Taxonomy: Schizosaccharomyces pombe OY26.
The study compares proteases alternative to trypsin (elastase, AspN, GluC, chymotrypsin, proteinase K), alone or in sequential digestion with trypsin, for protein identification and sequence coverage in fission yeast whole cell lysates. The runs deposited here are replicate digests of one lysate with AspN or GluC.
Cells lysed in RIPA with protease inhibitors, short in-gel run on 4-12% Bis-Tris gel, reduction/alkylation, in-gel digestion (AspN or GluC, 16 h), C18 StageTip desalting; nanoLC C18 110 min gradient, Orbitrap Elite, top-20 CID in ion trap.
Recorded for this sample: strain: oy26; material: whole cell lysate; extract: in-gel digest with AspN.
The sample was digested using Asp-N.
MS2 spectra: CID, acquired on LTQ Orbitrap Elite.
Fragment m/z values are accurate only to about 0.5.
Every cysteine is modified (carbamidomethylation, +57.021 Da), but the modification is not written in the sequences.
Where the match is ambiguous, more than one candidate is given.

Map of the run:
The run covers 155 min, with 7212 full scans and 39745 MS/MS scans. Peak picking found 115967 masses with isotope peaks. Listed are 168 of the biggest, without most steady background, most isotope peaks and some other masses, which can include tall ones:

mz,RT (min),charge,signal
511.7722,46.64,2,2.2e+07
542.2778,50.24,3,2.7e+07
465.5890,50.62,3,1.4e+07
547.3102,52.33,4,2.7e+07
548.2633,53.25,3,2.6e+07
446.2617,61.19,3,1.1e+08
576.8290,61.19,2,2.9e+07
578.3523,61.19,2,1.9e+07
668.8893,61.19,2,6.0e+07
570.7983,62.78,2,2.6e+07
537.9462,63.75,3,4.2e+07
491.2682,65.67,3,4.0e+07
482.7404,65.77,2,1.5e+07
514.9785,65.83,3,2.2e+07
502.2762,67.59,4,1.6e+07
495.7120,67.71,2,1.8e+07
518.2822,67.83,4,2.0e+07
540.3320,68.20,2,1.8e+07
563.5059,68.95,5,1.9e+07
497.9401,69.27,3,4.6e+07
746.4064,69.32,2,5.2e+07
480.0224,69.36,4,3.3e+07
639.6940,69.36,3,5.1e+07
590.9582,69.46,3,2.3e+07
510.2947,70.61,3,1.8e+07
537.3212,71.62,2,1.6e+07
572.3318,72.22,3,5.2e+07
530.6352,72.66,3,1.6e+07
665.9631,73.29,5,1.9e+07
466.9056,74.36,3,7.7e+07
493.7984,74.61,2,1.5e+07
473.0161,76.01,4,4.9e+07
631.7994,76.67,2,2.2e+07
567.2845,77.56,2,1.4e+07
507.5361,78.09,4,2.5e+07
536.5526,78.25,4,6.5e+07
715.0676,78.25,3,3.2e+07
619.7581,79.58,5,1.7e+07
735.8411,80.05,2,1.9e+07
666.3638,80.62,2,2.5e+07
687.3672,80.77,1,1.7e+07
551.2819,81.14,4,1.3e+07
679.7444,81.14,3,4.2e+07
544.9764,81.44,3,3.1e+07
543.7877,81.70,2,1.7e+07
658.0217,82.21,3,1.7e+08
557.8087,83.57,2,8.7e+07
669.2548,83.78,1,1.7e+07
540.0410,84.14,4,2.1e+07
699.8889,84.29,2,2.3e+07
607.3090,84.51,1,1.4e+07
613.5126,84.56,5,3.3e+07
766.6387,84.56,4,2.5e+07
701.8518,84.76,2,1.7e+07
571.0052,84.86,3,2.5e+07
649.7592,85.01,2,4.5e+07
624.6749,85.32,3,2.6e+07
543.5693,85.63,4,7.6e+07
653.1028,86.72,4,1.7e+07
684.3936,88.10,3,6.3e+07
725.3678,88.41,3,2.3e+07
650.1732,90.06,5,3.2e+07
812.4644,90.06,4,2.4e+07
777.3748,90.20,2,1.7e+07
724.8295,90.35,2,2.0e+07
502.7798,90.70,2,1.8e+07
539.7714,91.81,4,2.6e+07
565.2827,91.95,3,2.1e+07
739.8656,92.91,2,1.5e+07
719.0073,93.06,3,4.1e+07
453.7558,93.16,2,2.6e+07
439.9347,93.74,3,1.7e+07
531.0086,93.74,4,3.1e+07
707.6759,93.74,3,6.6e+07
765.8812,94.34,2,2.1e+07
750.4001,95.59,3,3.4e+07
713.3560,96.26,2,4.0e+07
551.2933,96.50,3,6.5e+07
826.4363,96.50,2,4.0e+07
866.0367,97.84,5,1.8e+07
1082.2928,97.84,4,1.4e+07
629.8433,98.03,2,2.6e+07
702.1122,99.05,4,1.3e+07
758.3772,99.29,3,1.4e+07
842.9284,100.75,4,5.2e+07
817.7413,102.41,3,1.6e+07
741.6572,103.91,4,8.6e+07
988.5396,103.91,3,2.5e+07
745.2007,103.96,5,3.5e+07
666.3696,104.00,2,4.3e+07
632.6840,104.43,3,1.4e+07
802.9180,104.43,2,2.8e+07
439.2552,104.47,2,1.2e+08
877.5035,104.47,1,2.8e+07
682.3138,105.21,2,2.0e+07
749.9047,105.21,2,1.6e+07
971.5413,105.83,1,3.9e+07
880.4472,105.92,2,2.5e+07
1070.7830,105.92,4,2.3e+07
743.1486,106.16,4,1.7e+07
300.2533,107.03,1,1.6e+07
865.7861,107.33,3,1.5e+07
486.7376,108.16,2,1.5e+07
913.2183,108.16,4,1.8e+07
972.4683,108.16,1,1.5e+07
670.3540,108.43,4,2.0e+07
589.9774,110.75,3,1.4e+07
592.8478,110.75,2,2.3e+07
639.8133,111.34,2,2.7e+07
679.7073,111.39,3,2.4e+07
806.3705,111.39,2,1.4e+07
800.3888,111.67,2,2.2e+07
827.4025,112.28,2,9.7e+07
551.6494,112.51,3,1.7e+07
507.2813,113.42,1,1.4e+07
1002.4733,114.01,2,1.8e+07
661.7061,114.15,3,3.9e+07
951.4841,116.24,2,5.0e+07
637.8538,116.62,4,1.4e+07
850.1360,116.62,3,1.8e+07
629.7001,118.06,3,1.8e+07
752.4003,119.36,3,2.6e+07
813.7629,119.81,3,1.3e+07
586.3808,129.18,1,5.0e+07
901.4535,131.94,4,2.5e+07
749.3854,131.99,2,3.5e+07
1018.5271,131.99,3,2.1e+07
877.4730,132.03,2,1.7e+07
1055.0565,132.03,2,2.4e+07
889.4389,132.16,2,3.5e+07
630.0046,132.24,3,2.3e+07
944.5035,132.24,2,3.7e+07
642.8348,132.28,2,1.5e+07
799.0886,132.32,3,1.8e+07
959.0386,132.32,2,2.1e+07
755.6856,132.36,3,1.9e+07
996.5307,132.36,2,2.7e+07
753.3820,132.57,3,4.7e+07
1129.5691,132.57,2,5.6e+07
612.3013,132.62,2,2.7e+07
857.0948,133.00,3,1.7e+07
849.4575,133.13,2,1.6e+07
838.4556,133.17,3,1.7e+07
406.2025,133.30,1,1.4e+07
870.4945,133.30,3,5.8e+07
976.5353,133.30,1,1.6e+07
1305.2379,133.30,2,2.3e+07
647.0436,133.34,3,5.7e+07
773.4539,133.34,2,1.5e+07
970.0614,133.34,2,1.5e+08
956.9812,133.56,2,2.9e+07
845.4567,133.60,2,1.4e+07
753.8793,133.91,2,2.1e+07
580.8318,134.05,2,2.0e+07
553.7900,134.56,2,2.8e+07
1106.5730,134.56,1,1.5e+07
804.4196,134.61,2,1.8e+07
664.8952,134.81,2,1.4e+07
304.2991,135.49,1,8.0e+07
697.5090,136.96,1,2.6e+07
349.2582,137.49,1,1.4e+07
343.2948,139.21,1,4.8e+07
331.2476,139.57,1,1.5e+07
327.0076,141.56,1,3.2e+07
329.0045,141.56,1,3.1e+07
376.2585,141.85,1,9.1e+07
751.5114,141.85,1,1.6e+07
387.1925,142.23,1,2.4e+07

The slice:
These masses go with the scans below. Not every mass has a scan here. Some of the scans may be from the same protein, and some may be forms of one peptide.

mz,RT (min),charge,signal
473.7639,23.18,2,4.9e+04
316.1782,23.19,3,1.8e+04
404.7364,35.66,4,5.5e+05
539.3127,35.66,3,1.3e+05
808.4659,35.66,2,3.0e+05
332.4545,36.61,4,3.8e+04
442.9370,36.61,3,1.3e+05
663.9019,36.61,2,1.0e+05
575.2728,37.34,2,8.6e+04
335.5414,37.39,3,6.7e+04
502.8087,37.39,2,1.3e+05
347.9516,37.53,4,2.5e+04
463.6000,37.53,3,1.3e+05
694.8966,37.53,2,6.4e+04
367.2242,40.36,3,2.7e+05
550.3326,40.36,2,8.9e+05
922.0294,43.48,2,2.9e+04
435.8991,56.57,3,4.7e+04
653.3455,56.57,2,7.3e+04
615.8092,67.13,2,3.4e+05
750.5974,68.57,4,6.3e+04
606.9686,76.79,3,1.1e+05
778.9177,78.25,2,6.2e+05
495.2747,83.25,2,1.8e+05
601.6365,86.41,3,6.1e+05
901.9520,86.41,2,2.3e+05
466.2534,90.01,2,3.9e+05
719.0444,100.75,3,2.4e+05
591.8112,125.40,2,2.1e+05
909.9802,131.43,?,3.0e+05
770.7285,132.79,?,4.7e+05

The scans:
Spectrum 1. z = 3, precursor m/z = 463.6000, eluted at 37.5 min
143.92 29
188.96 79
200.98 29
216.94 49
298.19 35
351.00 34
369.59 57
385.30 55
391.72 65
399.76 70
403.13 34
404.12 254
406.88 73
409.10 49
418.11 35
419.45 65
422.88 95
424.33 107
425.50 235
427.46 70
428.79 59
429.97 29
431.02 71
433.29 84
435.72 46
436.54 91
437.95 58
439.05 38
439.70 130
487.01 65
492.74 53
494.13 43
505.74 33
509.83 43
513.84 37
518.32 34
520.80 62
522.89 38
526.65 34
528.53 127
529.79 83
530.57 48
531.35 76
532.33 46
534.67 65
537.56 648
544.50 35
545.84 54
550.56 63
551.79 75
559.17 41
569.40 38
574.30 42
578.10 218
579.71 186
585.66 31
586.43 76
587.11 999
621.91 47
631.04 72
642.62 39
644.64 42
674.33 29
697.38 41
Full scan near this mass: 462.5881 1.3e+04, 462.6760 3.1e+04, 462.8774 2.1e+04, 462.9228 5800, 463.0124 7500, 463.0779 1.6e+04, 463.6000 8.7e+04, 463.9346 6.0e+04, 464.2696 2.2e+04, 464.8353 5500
Sequence: DTVSRVSLKQGAK
Probability: 0.99
From: Large ribosomal subunit protein uL22A (rpl1701, O14339) (or a close relative)
Ion assignments:
y(12)^3+: 425.50
y(10)-H2O^2+: 528.53
y(5): 531.35
y(10)^2+: 537.56
y(11)^2+: 587.11

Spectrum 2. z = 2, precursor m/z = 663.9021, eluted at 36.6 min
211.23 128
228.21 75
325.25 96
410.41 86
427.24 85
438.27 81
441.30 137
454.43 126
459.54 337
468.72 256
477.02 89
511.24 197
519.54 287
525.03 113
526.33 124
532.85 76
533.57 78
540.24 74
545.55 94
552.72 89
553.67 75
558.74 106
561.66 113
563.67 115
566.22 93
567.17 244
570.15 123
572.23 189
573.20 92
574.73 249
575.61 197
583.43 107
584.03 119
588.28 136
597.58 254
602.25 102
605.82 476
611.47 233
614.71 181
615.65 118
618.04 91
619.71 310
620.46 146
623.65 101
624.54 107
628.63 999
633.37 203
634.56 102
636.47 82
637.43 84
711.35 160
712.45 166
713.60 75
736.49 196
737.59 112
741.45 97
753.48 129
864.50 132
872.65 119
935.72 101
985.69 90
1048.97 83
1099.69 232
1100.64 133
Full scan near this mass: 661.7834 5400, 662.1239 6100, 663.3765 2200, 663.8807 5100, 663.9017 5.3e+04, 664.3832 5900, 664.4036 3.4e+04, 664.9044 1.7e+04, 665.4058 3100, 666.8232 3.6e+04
Sequence: ARNLAARKAITAA
Probability: 0.99
From: Large ribosomal subunit protein uL22A (rpl1701, O14339)
Ion assignments:
b(2)-NH3: 211.23
b(2): 228.21
b(3)-NH3: 325.25
b(4)-NH3: 438.27
b(5): 526.33
b(10)^2+: 533.57
b(6): 597.58
b(12)^2+ or y(12)-H2O^2+: 619.71
y(12)^2+: 628.63
b(7)-NH3: 736.49
b(7)-NH3 13C: 737.59
b(7): 753.48
y(9): 872.65
b(9)-NH3: 935.72
y(10): 985.69
y(11): 1099.69
y(11) 13C: 1100.64

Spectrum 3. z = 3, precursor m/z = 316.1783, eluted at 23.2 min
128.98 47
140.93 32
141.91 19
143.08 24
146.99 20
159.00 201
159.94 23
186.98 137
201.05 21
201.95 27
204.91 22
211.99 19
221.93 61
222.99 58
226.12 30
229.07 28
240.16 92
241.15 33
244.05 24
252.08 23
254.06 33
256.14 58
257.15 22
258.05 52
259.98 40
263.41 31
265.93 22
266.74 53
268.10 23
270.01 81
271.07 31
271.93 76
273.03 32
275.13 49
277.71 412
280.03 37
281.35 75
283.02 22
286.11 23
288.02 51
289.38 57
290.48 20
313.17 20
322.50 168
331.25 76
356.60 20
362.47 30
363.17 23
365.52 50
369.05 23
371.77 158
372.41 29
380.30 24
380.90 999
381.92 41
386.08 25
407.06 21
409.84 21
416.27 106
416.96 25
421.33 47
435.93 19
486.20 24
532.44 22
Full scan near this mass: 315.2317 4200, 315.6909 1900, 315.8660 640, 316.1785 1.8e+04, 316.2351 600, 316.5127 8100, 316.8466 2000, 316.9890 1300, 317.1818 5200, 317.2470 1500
Sequence: DAVEKEKK
Probability: 0.99
From: Putative G3BP-like protein (nxt3, O94260)
Ion assignments:
a(2): 159.00
b(2): 186.98
y(2): 275.13
y(7)^3+: 277.71
b(3): 286.11
y(5)-H2O^2+ or y(5)-NH3^2+: 322.50
y(6)-H2O^2+: 371.77
y(6)^2+: 380.90
y(7)^2+: 416.27
y(4): 532.44

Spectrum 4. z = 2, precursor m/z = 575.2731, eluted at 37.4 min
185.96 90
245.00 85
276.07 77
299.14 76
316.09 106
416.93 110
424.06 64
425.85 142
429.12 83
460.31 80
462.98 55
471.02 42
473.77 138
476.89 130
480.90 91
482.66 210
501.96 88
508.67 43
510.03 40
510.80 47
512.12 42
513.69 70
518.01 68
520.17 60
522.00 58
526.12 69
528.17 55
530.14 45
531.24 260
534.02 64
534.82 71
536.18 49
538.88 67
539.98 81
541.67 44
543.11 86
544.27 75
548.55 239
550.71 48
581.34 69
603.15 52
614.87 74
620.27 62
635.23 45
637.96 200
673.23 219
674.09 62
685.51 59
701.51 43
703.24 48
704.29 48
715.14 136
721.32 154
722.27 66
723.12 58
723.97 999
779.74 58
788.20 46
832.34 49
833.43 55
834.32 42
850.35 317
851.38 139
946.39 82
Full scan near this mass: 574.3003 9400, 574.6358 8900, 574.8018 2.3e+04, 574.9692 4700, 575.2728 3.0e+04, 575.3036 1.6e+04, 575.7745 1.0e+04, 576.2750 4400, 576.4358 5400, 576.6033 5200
Sequence: DEALTSNSKNA
Probability: 0.99
From: Putative G3BP-like protein (nxt3, O94260)
Ion assignments:
y(2)-H2O: 185.96
b(2): 245.00
b(3): 316.09
b(4): 429.12
b(9)^2+: 473.77
b(5)-H2O: 512.12
b(5): 530.14
y(6): 620.27
y(7)-NH3: 704.29
y(7): 721.32
y(7) 13C: 722.27
b(9): 946.39

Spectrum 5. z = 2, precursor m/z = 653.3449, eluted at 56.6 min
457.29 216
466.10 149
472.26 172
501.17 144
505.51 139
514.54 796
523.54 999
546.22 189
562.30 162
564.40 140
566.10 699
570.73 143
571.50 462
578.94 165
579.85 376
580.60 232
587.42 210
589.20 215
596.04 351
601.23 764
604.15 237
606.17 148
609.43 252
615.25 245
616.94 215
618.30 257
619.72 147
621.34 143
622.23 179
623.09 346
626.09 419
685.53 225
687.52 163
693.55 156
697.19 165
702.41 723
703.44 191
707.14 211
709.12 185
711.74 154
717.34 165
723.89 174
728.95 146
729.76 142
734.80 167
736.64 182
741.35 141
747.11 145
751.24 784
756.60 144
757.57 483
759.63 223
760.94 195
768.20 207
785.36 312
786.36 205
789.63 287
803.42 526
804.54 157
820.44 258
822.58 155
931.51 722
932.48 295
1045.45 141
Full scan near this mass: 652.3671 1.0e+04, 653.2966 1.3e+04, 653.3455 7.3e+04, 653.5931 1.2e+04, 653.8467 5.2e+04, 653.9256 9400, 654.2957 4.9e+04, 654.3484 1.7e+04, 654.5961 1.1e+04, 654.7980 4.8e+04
Sequence: DVTRVMTKNIE
Probability: 0.99
From: Protein transport protein sec22 (sec22, Q9Y7L0)
Ion assignments:
b(4): 472.26
b(10)^2+: 579.85
y(10)^2+: 596.04
b(6): 702.41
b(6) 13C: 703.44
y(6)-H2O: 717.34
b(7)-H2O: 785.36
b(7): 803.42
b(7) 13C: 804.54
b(8): 931.51
b(8) 13C: 932.48

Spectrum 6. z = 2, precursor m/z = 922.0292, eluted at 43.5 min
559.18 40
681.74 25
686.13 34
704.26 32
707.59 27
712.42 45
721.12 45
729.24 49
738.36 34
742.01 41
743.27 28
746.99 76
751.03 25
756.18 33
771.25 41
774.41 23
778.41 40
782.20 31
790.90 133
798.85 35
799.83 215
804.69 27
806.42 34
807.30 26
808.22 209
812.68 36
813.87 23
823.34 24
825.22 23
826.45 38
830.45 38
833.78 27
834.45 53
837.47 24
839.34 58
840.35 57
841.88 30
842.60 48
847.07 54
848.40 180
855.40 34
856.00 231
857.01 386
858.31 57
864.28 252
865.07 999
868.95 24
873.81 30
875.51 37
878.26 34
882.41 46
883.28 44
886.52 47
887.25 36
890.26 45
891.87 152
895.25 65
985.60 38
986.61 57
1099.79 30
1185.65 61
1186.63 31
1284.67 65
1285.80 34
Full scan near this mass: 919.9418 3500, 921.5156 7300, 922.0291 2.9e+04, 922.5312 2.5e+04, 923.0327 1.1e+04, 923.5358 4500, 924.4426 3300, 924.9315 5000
Sequence: DTVSRVSLKQGAKARNL
Probability: 0.99
From: Large ribosomal subunit protein uL22A (rpl1701, O14339) (or a close relative)
Ion assignments:
b(5): 559.18
y(7): 729.24
b(15)^2+: 799.83
b(8): 858.31
y(16)^2+: 864.28
y(9): 985.60
y(11): 1185.65
y(11) 13C: 1186.63
y(12): 1284.67
y(12) 13C: 1285.80

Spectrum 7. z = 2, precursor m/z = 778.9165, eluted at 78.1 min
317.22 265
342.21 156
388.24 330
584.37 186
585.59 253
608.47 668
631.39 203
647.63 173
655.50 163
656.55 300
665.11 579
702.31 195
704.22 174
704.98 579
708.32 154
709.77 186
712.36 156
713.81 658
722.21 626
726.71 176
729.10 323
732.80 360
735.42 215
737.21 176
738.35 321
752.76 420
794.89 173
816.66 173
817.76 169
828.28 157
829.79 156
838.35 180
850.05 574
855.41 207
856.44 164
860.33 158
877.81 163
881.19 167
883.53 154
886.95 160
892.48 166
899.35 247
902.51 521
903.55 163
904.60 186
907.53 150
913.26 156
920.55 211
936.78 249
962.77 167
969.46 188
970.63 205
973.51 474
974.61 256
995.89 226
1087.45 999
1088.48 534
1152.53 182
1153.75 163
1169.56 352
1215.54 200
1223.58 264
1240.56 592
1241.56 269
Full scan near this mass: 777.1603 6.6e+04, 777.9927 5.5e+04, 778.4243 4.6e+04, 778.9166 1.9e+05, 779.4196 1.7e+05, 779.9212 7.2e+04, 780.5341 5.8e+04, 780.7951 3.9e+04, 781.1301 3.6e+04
Sequence: DLLKNAEANAEAKGL
Probability: 0.99
From: Large ribosomal subunit protein uL22A (rpl1701, O14339) (or a close relative)
Ion assignments:
y(3): 317.22
b(3): 342.21
y(4): 388.24
b(5): 584.37
y(12)^2+: 608.47
b(6): 655.50
y(13)^2+: 665.11
y(7): 702.31
b(8)-NH3: 838.35
b(8): 855.41
y(9): 902.51
y(9) 13C: 903.55
b(9): 969.46
y(10): 973.51
y(10) 13C: 974.61
y(11): 1087.45
y(11) 13C: 1088.48
b(11)-NH3: 1152.53
b(11): 1169.56
y(12): 1215.54
b(12)-NH3: 1223.58
b(12): 1240.56
b(12) 13C: 1241.56

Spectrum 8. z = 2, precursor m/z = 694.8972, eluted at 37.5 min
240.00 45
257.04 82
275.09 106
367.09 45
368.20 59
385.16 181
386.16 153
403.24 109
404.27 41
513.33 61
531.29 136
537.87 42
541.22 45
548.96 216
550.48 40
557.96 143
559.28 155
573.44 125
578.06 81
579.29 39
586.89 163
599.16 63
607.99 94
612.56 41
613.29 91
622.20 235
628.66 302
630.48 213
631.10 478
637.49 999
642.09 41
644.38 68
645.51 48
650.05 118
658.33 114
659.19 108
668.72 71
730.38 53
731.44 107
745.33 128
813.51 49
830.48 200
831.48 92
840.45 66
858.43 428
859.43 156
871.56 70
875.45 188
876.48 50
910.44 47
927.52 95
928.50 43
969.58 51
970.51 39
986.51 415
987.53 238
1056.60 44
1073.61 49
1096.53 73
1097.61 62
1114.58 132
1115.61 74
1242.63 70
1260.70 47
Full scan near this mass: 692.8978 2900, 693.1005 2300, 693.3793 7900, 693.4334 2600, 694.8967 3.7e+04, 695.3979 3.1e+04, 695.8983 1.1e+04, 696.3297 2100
Compared with scan 6, the neutral mass is about 454.26 Da lighter. Shared peaks include that scan's b(5) and b(8). Shifted by that mass, divided by the ion's charge: scan 6's y(7) to 275.09 (y(3) here), y(9) to 531.29 (y(5) here), y(11) to 731.44 (y(7) here), y(12) to 830.48 (y(8) here), y(16)^2+ to 637.49 (y(12)^2+ here).
Sequence: DTVSRVSLKQGAK
Probability: 0.99
From: Large ribosomal subunit protein uL22A (rpl1701, O14339) (or a close relative)
Ion assignments:
y(3)-H2O: 257.04
y(3): 275.09
b(4)-H2O or y(4)-H2O: 385.16
y(4) or b(4): 403.24
y(5)-H2O: 513.33
y(5): 531.29
b(5)-H2O: 541.22
b(10)^2+: 557.96
b(5): 559.28
y(11)^2+: 586.89
y(12)^2+: 637.49
y(6): 644.38
b(6): 658.33
y(7): 731.44
b(7): 745.33
y(8)-NH3: 813.51
y(8): 830.48
y(8) 13C: 831.48
b(8)-H2O: 840.45
b(8): 858.43
b(8) 13C: 859.43
y(9) or b(9): 986.51
y(10)-NH3: 1056.60
y(10): 1073.61
b(10)-H2O: 1096.53
b(10): 1114.58
b(10) 13C: 1115.61
b(12): 1242.63

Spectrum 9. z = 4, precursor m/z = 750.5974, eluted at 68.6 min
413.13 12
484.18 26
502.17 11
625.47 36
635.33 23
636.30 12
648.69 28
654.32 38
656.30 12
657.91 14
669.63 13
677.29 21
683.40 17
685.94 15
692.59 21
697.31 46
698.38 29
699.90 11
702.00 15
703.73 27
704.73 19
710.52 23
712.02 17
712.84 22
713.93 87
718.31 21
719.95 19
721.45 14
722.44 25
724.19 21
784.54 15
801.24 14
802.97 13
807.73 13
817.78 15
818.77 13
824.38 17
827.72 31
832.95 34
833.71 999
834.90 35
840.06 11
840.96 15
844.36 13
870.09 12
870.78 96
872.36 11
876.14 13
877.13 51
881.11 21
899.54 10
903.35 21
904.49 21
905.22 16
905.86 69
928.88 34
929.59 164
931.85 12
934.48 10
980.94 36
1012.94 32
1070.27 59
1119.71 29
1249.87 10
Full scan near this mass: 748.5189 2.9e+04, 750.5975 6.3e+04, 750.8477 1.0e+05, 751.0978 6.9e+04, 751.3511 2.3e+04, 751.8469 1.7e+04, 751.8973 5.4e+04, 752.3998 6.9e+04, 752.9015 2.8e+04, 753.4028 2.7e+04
Sequence: DVASEPYVN(+0.98)GVQSQEHLPSAKEEGHYQ
Probability: 0.45
Could also be: DVASEPYVNGVQSQ(+0.98)EHLPSAKEEGHYQ 0.35; DVASEPYVNGVQ(+0.98)SQEHLPSAKEEGHYQ 0.10; DVASEPYVNGVQSQEHLPSAKEEGHYQ(+0.98) 0.05
From: Putative G3BP-like protein (nxt3, O94260)
Ion assignments under the best match:
b(5)-H2O: 484.18
y(19)^3+: 713.93
y(22)^3+: 833.71
y(15)^2+ or y(23)-H2O^3+: 870.78
y(25)^3+: 929.59
y(19)^2+: 1070.27

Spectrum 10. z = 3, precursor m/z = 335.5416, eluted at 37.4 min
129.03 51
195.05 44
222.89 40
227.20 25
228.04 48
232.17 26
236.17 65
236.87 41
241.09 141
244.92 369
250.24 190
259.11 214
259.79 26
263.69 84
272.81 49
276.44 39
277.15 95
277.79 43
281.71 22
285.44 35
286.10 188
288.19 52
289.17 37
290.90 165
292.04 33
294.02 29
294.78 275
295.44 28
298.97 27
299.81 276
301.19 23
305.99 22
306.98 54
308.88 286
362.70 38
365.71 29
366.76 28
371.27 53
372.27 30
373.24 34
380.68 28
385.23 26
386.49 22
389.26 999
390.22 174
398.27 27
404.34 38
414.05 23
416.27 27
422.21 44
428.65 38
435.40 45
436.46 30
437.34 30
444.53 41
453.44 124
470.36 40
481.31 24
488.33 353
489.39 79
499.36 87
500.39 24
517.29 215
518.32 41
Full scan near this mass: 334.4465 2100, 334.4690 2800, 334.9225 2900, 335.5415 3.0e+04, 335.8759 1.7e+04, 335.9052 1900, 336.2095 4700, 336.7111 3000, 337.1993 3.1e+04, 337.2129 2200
Sequence: VKSTTVTRL
Probability: 0.99
From: Protein transport protein sec22 (sec22, Q9Y7L0)
Ion assignments:
y(4)^2+: 244.92
b(5)-H2O^2+: 250.24
b(5)^2+: 259.11
y(2): 288.19
b(6)-H2O^2+: 299.81
b(6)^2+: 308.88
y(3): 389.26
y(3) 13C: 390.22
b(4): 416.27
y(8)^2+: 453.44
y(4): 488.33
y(4) 13C: 489.39
b(5): 517.29
b(5) 13C: 518.32

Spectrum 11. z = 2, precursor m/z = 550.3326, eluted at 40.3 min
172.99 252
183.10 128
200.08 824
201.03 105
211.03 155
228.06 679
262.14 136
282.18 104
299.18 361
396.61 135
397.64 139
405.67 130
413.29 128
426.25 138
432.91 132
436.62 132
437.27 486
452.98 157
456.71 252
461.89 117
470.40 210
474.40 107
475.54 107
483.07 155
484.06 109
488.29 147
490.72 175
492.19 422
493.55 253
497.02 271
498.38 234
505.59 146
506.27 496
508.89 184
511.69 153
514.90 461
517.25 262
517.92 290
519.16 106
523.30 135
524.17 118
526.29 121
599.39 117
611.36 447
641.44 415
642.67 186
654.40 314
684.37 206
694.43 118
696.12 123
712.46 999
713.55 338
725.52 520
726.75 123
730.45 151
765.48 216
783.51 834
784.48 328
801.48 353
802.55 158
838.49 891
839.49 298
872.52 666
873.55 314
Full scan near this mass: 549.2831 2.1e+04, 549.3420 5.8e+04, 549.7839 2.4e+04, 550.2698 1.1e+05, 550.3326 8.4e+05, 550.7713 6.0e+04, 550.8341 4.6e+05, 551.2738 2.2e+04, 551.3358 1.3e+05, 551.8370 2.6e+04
Relative to scan 2, this peptide measures about 227.14 Da lighter. Shared peaks include that scan's y(9). Moved by the same mass: scan 2's b(5) to 299.18 (b(3) here), b(7) to 526.29 (b(5) here).
Sequence: NLAARKAITAA
Probability: 0.99
From: Large ribosomal subunit protein uL22A (rpl1701, O14339)
Ion assignments:
a(2): 200.08
b(2)-NH3: 211.03
b(2): 228.06
y(3): 262.14
b(3)-NH3: 282.18
b(3): 299.18
y(10)^2+: 493.55
b(5): 526.29
b(6): 654.40
b(7): 725.52
y(7): 730.45
y(8): 801.48
y(8) 13C: 802.55
b(8): 838.49
b(8) 13C: 839.49
y(9): 872.52
y(9) 13C: 873.55

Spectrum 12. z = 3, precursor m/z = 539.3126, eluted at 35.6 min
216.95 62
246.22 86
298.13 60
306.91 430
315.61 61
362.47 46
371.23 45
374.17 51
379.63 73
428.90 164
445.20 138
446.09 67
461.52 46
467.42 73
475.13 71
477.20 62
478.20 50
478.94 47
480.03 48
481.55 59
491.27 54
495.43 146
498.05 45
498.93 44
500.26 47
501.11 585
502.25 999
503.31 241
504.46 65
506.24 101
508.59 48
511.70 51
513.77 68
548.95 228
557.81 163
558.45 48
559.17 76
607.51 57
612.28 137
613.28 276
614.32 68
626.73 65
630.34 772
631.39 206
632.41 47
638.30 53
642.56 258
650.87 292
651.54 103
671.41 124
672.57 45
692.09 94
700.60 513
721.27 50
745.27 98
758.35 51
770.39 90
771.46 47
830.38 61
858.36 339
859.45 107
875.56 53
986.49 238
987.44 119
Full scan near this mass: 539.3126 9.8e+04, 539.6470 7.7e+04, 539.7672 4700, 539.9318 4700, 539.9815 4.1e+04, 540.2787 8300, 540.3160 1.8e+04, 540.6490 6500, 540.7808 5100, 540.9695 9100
Relative to scan 6, the neutral mass is about 227.13 Da lighter. The peaks in common include scan 6's b(5) and b(8). Shifted by that mass: scan 6's y(7) to 502.25 (y(5) here), y(9) to 758.35 (y(7) here).
Sequence: DTVSRVSLKQGAKAR
Probability: 0.99
From: Large ribosomal subunit protein uL22A (rpl1701, O14339) (or a close relative)
Ion assignments:
b(2): 216.95
y(2): 246.22
b(3)-H2O: 298.13
y(6)^2+: 315.61
y(3): 374.17
y(7)^2+: 379.63
y(4): 445.20
y(14)^3+: 501.11
y(5): 502.25
y(5) 13C: 503.31
b(10)-H2O^2+: 548.95
b(10)^2+: 557.81
b(5): 559.17
y(11)^2+: 607.51
y(6)-H2O: 612.28
y(6): 630.34
y(6) 13C: 631.39
y(12)^2+: 650.87
y(13)^2+: 700.60
b(7): 745.27
y(7): 758.35
b(8): 858.36
b(8) 13C: 859.45
b(9): 986.49
b(9) 13C: 987.44

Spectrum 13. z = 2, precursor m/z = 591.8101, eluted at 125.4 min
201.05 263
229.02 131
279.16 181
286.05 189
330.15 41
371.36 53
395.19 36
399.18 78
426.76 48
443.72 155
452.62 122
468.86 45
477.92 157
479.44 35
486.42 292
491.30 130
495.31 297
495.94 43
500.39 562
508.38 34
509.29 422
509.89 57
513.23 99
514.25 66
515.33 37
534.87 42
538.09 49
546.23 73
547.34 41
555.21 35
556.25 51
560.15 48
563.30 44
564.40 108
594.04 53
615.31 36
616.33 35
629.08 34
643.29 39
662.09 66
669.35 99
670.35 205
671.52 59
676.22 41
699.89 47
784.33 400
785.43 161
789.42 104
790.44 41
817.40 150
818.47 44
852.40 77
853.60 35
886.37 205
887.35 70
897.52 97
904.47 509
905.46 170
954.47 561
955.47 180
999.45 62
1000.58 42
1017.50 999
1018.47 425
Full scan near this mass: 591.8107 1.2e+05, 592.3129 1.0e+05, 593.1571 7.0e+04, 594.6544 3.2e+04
Sequence: DLGLDRFSIF
Probability: 0.99
From: Uncharacterized protein C18E5.01 (SPBC18E5.01, O59681)
Ion assignments:
a(2): 201.05
b(2): 229.02
y(2): 279.16
b(3): 286.05
b(4): 399.18
y(8)^2+: 477.92
y(4)-H2O: 495.31
b(9)^2+: 509.29
y(4): 513.23
b(5): 514.25
y(5): 669.35
b(6): 670.35
b(6) 13C: 671.52
y(6): 784.33
y(6) 13C: 785.43
a(7): 789.42
b(7): 817.40
b(7) 13C: 818.47
b(8)-H2O: 886.37
y(7): 897.52
b(8): 904.47
b(8) 13C: 905.46
y(8): 954.47
y(8) 13C: 955.47
b(9)-H2O: 999.45
b(9): 1017.50
b(9) 13C: 1018.47

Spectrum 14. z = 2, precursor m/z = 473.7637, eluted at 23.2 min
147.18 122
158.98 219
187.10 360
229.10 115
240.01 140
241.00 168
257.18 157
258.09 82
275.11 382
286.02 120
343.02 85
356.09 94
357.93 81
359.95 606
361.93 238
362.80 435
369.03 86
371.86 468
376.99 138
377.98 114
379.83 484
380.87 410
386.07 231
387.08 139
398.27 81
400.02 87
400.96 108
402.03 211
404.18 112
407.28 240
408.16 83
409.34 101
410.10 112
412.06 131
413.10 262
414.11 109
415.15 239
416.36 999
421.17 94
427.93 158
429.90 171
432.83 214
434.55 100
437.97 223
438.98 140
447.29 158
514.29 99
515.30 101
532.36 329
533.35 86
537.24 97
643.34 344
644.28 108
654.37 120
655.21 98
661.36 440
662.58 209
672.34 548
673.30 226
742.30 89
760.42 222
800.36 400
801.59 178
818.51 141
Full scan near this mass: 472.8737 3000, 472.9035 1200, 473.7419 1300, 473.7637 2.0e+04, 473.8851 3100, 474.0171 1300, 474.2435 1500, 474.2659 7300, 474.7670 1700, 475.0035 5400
The same neutral mass as scan 3, in a different charge state and at about the same time. Recurring here: scan 3's b(2), b(3), y(2), y(4) and y(7)^2+.
Sequence: DAVEKEKK
Probability: 0.99
From: Putative G3BP-like protein (nxt3, O94260)
Ion assignments:
y(1): 147.18
a(2): 158.98
b(2): 187.10
y(2)-H2O: 257.18
y(2): 275.11
b(3): 286.02
y(3): 404.18
b(4): 415.15
y(7)^2+: 416.36
y(4)-H2O: 514.29
y(4)-NH3 or a(5): 515.30
y(4): 532.36
y(4) 13C: 533.35
b(6)-H2O: 654.37
y(5): 661.36
b(6): 672.34
b(6) 13C: 673.30
y(6): 760.42
b(7): 800.36

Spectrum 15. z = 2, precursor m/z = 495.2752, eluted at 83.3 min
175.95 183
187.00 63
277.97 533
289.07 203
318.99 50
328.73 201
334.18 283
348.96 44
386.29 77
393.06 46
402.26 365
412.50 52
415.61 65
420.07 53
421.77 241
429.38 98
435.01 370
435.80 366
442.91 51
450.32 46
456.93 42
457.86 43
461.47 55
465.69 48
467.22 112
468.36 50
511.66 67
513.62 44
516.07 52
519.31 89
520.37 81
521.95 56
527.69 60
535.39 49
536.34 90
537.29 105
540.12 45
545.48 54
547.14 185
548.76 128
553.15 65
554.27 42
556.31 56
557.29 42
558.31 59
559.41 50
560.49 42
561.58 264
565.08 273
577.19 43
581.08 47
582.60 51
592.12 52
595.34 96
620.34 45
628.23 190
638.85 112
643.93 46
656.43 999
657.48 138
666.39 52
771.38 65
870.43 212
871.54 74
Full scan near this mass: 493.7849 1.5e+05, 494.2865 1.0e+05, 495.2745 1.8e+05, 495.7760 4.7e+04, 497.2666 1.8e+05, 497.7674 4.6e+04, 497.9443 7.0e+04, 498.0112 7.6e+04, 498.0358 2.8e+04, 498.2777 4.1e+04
Sequence: DAFPLRAVT
Probability: 0.90
From: Serine/threonine-protein kinase rio2 (rio2, Q9P7W5)
Ion assignments:
b(2): 187.00
y(6)^2+: 328.73
b(3): 334.18
y(7)^2+: 402.26
y(6): 656.43
y(6) 13C: 657.48
b(7): 771.38
b(8): 870.43
b(8) 13C: 871.54

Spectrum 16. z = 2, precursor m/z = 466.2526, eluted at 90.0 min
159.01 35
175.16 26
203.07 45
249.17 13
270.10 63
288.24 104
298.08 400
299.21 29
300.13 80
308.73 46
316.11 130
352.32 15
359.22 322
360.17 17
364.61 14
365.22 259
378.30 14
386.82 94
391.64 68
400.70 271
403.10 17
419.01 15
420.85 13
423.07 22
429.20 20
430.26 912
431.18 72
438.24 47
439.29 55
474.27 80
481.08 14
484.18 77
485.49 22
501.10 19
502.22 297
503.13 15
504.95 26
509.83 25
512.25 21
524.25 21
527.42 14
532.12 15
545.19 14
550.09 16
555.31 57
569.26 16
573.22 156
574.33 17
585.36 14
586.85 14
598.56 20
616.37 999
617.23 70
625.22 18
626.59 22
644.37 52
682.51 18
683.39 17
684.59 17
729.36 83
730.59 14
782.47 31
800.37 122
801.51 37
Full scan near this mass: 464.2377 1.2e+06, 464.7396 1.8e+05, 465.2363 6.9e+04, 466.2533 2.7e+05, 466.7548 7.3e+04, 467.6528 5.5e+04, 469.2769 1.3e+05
Sequence: DSLWAARL
Probability: 0.99
From: Uncharacterized protein C18E5.01 (SPBC18E5.01, O59681)
Ion assignments:
immonium W: 159.01
a(2): 175.16
b(2): 203.07
y(2)-H2O: 270.10
y(2): 288.24
b(3)-H2O: 298.08
y(5)^2+: 308.73
b(3): 316.11
y(3): 359.22
y(3) 13C: 360.17
y(6)^2+: 365.22
b(7)^2+: 400.70
y(4): 430.26
y(4) 13C: 431.18
a(4): 474.27
b(4)-H2O: 484.18
b(4): 502.22
b(4) 13C: 503.13
b(5)-H2O: 555.31
b(5): 573.22
b(5) 13C: 574.33
y(5): 616.37
y(5) 13C: 617.23
b(6): 644.37
y(6): 729.36
b(7)-H2O: 782.47
b(7): 800.37
b(7) 13C: 801.51

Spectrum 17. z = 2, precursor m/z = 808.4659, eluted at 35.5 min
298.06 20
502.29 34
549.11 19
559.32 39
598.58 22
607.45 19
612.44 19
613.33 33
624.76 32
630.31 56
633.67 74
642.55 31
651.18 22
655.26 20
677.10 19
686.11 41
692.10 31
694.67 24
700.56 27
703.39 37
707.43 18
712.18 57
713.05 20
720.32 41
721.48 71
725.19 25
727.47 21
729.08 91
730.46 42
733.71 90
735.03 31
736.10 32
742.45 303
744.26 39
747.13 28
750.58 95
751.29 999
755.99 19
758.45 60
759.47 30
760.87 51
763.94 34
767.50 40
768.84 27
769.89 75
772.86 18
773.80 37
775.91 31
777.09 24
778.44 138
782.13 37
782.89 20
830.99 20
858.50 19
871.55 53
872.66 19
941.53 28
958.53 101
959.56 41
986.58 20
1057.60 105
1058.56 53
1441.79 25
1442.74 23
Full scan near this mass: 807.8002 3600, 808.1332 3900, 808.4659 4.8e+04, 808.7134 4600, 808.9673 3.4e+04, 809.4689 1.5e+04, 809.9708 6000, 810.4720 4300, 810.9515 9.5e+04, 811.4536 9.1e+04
The same neutral mass as scan 12, in a different charge state and at about the same time. The peaks in common include scan 12's b(5), b(8), b(9), y(5), y(7) and y(13)^2+.
Sequence: DTVSRVSLKQGAKAR
Probability: 0.99
From: Large ribosomal subunit protein uL22A (rpl1701, O14339) (or a close relative)
Ion assignments:
b(3)-H2O: 298.06
y(5): 502.29
b(5): 559.32
y(6)-NH3: 613.33
y(13)^2+: 700.56
b(7)-H2O: 727.47
y(14)^2+: 751.29
y(7): 758.45
y(7) 13C: 759.47
b(8): 858.50
y(8): 871.55
y(8) 13C: 872.66
y(9)-NH3: 941.53
y(9): 958.53
y(9) 13C: 959.56
b(9): 986.58
y(10): 1057.60
y(10) 13C: 1058.56
b(14): 1441.79
b(14) 13C: 1442.74

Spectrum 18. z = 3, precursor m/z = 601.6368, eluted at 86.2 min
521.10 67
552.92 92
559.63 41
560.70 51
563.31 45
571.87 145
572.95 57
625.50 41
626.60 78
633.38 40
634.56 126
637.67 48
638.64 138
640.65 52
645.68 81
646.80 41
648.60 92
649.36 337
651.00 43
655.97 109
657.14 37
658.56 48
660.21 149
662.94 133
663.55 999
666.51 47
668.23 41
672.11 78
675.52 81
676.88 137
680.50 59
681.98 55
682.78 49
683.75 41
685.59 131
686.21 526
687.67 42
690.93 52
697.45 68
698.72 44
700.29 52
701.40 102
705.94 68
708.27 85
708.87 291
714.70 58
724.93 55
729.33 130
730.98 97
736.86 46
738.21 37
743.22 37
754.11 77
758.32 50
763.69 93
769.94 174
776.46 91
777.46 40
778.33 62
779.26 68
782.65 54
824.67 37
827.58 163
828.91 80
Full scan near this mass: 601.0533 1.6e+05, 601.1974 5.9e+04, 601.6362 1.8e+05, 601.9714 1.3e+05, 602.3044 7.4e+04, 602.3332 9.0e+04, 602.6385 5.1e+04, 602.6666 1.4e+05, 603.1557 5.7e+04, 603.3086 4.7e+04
Sequence: DLLKNAEANAEAKGLDM
Probability: 0.90
From: Large ribosomal subunit protein uL22A (rpl1701, O14339) (or a close relative)
Ion assignments:
y(5): 563.31
b(15)^2+: 769.94
b(16)^2+: 827.58

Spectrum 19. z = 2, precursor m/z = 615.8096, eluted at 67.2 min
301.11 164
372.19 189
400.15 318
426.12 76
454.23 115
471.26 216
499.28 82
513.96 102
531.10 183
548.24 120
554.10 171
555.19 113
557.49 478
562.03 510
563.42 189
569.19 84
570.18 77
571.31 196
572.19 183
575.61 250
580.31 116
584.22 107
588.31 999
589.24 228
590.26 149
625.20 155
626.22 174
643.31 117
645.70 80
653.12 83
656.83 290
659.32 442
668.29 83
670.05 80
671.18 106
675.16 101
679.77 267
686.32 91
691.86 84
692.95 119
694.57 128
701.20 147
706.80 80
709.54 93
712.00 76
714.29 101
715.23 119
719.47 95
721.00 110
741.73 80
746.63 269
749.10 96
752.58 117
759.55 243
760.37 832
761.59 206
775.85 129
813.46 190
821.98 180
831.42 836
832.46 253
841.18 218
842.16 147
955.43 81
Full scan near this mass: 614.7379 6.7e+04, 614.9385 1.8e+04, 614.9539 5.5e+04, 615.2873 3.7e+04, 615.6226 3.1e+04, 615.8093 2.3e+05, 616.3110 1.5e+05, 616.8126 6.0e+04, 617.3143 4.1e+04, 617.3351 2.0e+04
Sequence: DANVATAPKSWA
Probability: 0.99
From: Putative G3BP-like protein (nxt3, O94260)
Ion assignments:
b(3): 301.11
a(4): 372.19
b(4): 400.15
b(5)-NH3: 454.23
b(5): 471.26
y(5)-NH3 or b(11)^2+: 571.31
y(5): 588.31
y(5) 13C: 589.24
b(7)-NH3: 626.22
b(7): 643.31
y(6): 659.32
y(7): 760.37
y(8): 831.42
y(8) 13C: 832.46
b(10): 955.43

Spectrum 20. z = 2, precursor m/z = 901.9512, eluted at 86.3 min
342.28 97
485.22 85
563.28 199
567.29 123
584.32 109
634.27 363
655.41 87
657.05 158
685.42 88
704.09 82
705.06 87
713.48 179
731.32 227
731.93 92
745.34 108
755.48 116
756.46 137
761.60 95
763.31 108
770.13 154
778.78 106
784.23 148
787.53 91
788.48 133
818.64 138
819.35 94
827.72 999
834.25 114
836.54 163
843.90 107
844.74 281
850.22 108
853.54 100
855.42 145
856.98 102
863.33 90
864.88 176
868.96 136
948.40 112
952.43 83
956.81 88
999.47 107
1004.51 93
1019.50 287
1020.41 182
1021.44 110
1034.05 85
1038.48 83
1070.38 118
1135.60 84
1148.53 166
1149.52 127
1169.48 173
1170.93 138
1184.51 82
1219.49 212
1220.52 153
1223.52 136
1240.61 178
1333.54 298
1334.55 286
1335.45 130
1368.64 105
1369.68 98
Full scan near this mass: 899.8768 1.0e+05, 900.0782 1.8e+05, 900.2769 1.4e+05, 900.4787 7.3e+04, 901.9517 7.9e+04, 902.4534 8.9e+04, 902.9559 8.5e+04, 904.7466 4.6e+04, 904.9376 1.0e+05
Compared with scan 7, this peptide measures about 246.07 Da heavier. The peaks in common include scan 7's b(3), b(5), b(6), b(8), b(11) and b(12). Moved by the same mass: that scan's y(3) to 563.28 (y(5) here), y(4) to 634.27 (y(6) here), y(7) to 948.40 (y(9) here), y(9) to 1148.53 (y(11) here), y(10) to 1219.49 (y(12) here).
Sequence: DLLKNAEANAEAKGLDM
Probability: 0.99
From: Large ribosomal subunit protein uL22A (rpl1701, O14339) (or a close relative)
Ion assignments:
b(3): 342.28
y(5): 563.28
b(5)-NH3: 567.29
b(5): 584.32
y(6): 634.27
b(6): 655.41
y(14)^2+: 731.32
y(7)-H2O: 745.34
a(7): 756.46
y(7): 763.31
b(16)^2+: 827.72
y(8): 834.25
b(8): 855.42
y(9): 948.40
b(9)-NH3: 952.43
y(10): 1019.50
y(10) 13C: 1020.41
y(11): 1148.53
y(11) 13C: 1149.52
b(11): 1169.48
y(12): 1219.49
y(12) 13C: 1220.52
b(12)-NH3: 1223.52
b(12): 1240.61
y(13): 1333.54
y(13) 13C: 1334.55
b(13): 1368.64
b(13) 13C: 1369.68

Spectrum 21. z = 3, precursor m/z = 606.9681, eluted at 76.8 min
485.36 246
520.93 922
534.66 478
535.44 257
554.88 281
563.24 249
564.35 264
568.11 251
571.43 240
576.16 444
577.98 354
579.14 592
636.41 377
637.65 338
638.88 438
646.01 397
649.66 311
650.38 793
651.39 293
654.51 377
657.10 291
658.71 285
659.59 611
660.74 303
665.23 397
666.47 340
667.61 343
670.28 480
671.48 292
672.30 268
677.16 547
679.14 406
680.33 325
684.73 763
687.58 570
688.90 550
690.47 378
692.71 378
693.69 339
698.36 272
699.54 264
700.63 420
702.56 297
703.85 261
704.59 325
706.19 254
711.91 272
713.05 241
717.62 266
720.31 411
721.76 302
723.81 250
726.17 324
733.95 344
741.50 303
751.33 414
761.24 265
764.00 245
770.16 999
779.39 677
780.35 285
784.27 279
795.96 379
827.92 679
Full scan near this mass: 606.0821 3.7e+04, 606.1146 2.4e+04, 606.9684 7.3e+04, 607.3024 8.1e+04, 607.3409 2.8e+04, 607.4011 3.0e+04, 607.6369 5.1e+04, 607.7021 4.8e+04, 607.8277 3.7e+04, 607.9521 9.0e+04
Against scan 20, the neutral mass is about 15.99 Da heavier. Moved by the same mass: scan 20's y(5) to 579.14, y(6) to 650.38, y(7) to 779.39.
Sequence: DLLKNAEANAEAKGLDM(+15.99)
Probability: 0.99
From: Large ribosomal subunit protein uL22A (rpl1701, O14339) (or a close relative)
Ion assignments:
b(9)^2+: 485.36
b(10)^2+: 520.93
y(5): 579.14
y(6): 650.38
y(6) 13C: 651.39
b(15)^2+: 770.16
y(7): 779.39
y(7) 13C: 780.35
y(15)^2+: 795.96

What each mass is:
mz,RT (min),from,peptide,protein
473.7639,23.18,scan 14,DAVEKEKK,nxt3
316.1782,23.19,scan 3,DAVEKEKK,nxt3
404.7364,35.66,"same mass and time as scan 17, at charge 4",DTVSRVSLKQGAKAR,rpl1701 (or a close relative)
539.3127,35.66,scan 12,DTVSRVSLKQGAKAR,rpl1701 (or a close relative)
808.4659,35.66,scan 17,DTVSRVSLKQGAKAR,rpl1701 (or a close relative)
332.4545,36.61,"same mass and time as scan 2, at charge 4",ARNLAARKAITAA,rpl1701
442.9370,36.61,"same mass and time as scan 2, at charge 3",ARNLAARKAITAA,rpl1701
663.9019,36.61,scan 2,ARNLAARKAITAA,rpl1701
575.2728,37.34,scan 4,DEALTSNSKNA,nxt3
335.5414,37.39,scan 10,VKSTTVTRL,sec22
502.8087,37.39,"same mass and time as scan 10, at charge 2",VKSTTVTRL,sec22
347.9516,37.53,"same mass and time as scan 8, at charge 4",DTVSRVSLKQGAK,rpl1701 (or a close relative)
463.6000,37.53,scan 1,DTVSRVSLKQGAK,rpl1701 (or a close relative)
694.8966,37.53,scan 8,DTVSRVSLKQGAK,rpl1701 (or a close relative)
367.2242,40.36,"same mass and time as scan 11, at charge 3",NLAARKAITAA,rpl1701
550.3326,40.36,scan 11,NLAARKAITAA,rpl1701
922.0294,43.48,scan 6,DTVSRVSLKQGAKARNL,rpl1701 (or a close relative)
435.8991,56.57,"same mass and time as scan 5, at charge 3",DVTRVMTKNIE,sec22
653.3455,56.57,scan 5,DVTRVMTKNIE,sec22
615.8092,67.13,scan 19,DANVATAPKSWA,nxt3
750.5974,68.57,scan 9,DVASEPYVN(+0.98)GVQSQEHLPSAKEEGHYQ (site uncertain),nxt3
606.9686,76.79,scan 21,DLLKNAEANAEAKGLDM(+15.99),rpl1701 (or a close relative)
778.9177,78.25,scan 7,DLLKNAEANAEAKGL,rpl1701 (or a close relative)
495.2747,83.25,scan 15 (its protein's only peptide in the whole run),DAFPLRAVT,rio2 (rests on one peptide)
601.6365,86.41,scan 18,DLLKNAEANAEAKGLDM,rpl1701 (or a close relative)
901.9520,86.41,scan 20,DLLKNAEANAEAKGLDM,rpl1701 (or a close relative)
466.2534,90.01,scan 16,DSLWAARL,SPBC18E5.01
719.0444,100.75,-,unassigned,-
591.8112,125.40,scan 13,DLGLDRFSIF,SPBC18E5.01
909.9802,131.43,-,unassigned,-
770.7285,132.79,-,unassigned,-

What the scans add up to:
- Scans 1, 2, 6, 7, 8, 11, 12, 17, 18, 20 and 21: 7 peptides of Large ribosomal subunit protein uL22A (rpl1701, O14339). These scans cover residues 93-109 and 162-187 of its 187 residues. 5 of the peptides could also come from a close relative.
- Scans 3, 4, 9, 14 and 19: 4 peptides of Putative G3BP-like protein (nxt3, O94260). These scans cover residues 147-181, 236-246 and 253-264 of its 434 residues.
- Scans 5 and 10: 2 peptides of Protein transport protein sec22 (sec22, Q9Y7L0). These scans cover residues 2-10 and 143-153 of its 215 residues.
- Scans 13 and 16: 2 peptides of Uncharacterized protein C18E5.01 (SPBC18E5.01, O59681). These scans cover residues 144-153 and 256-263 of its 342 residues.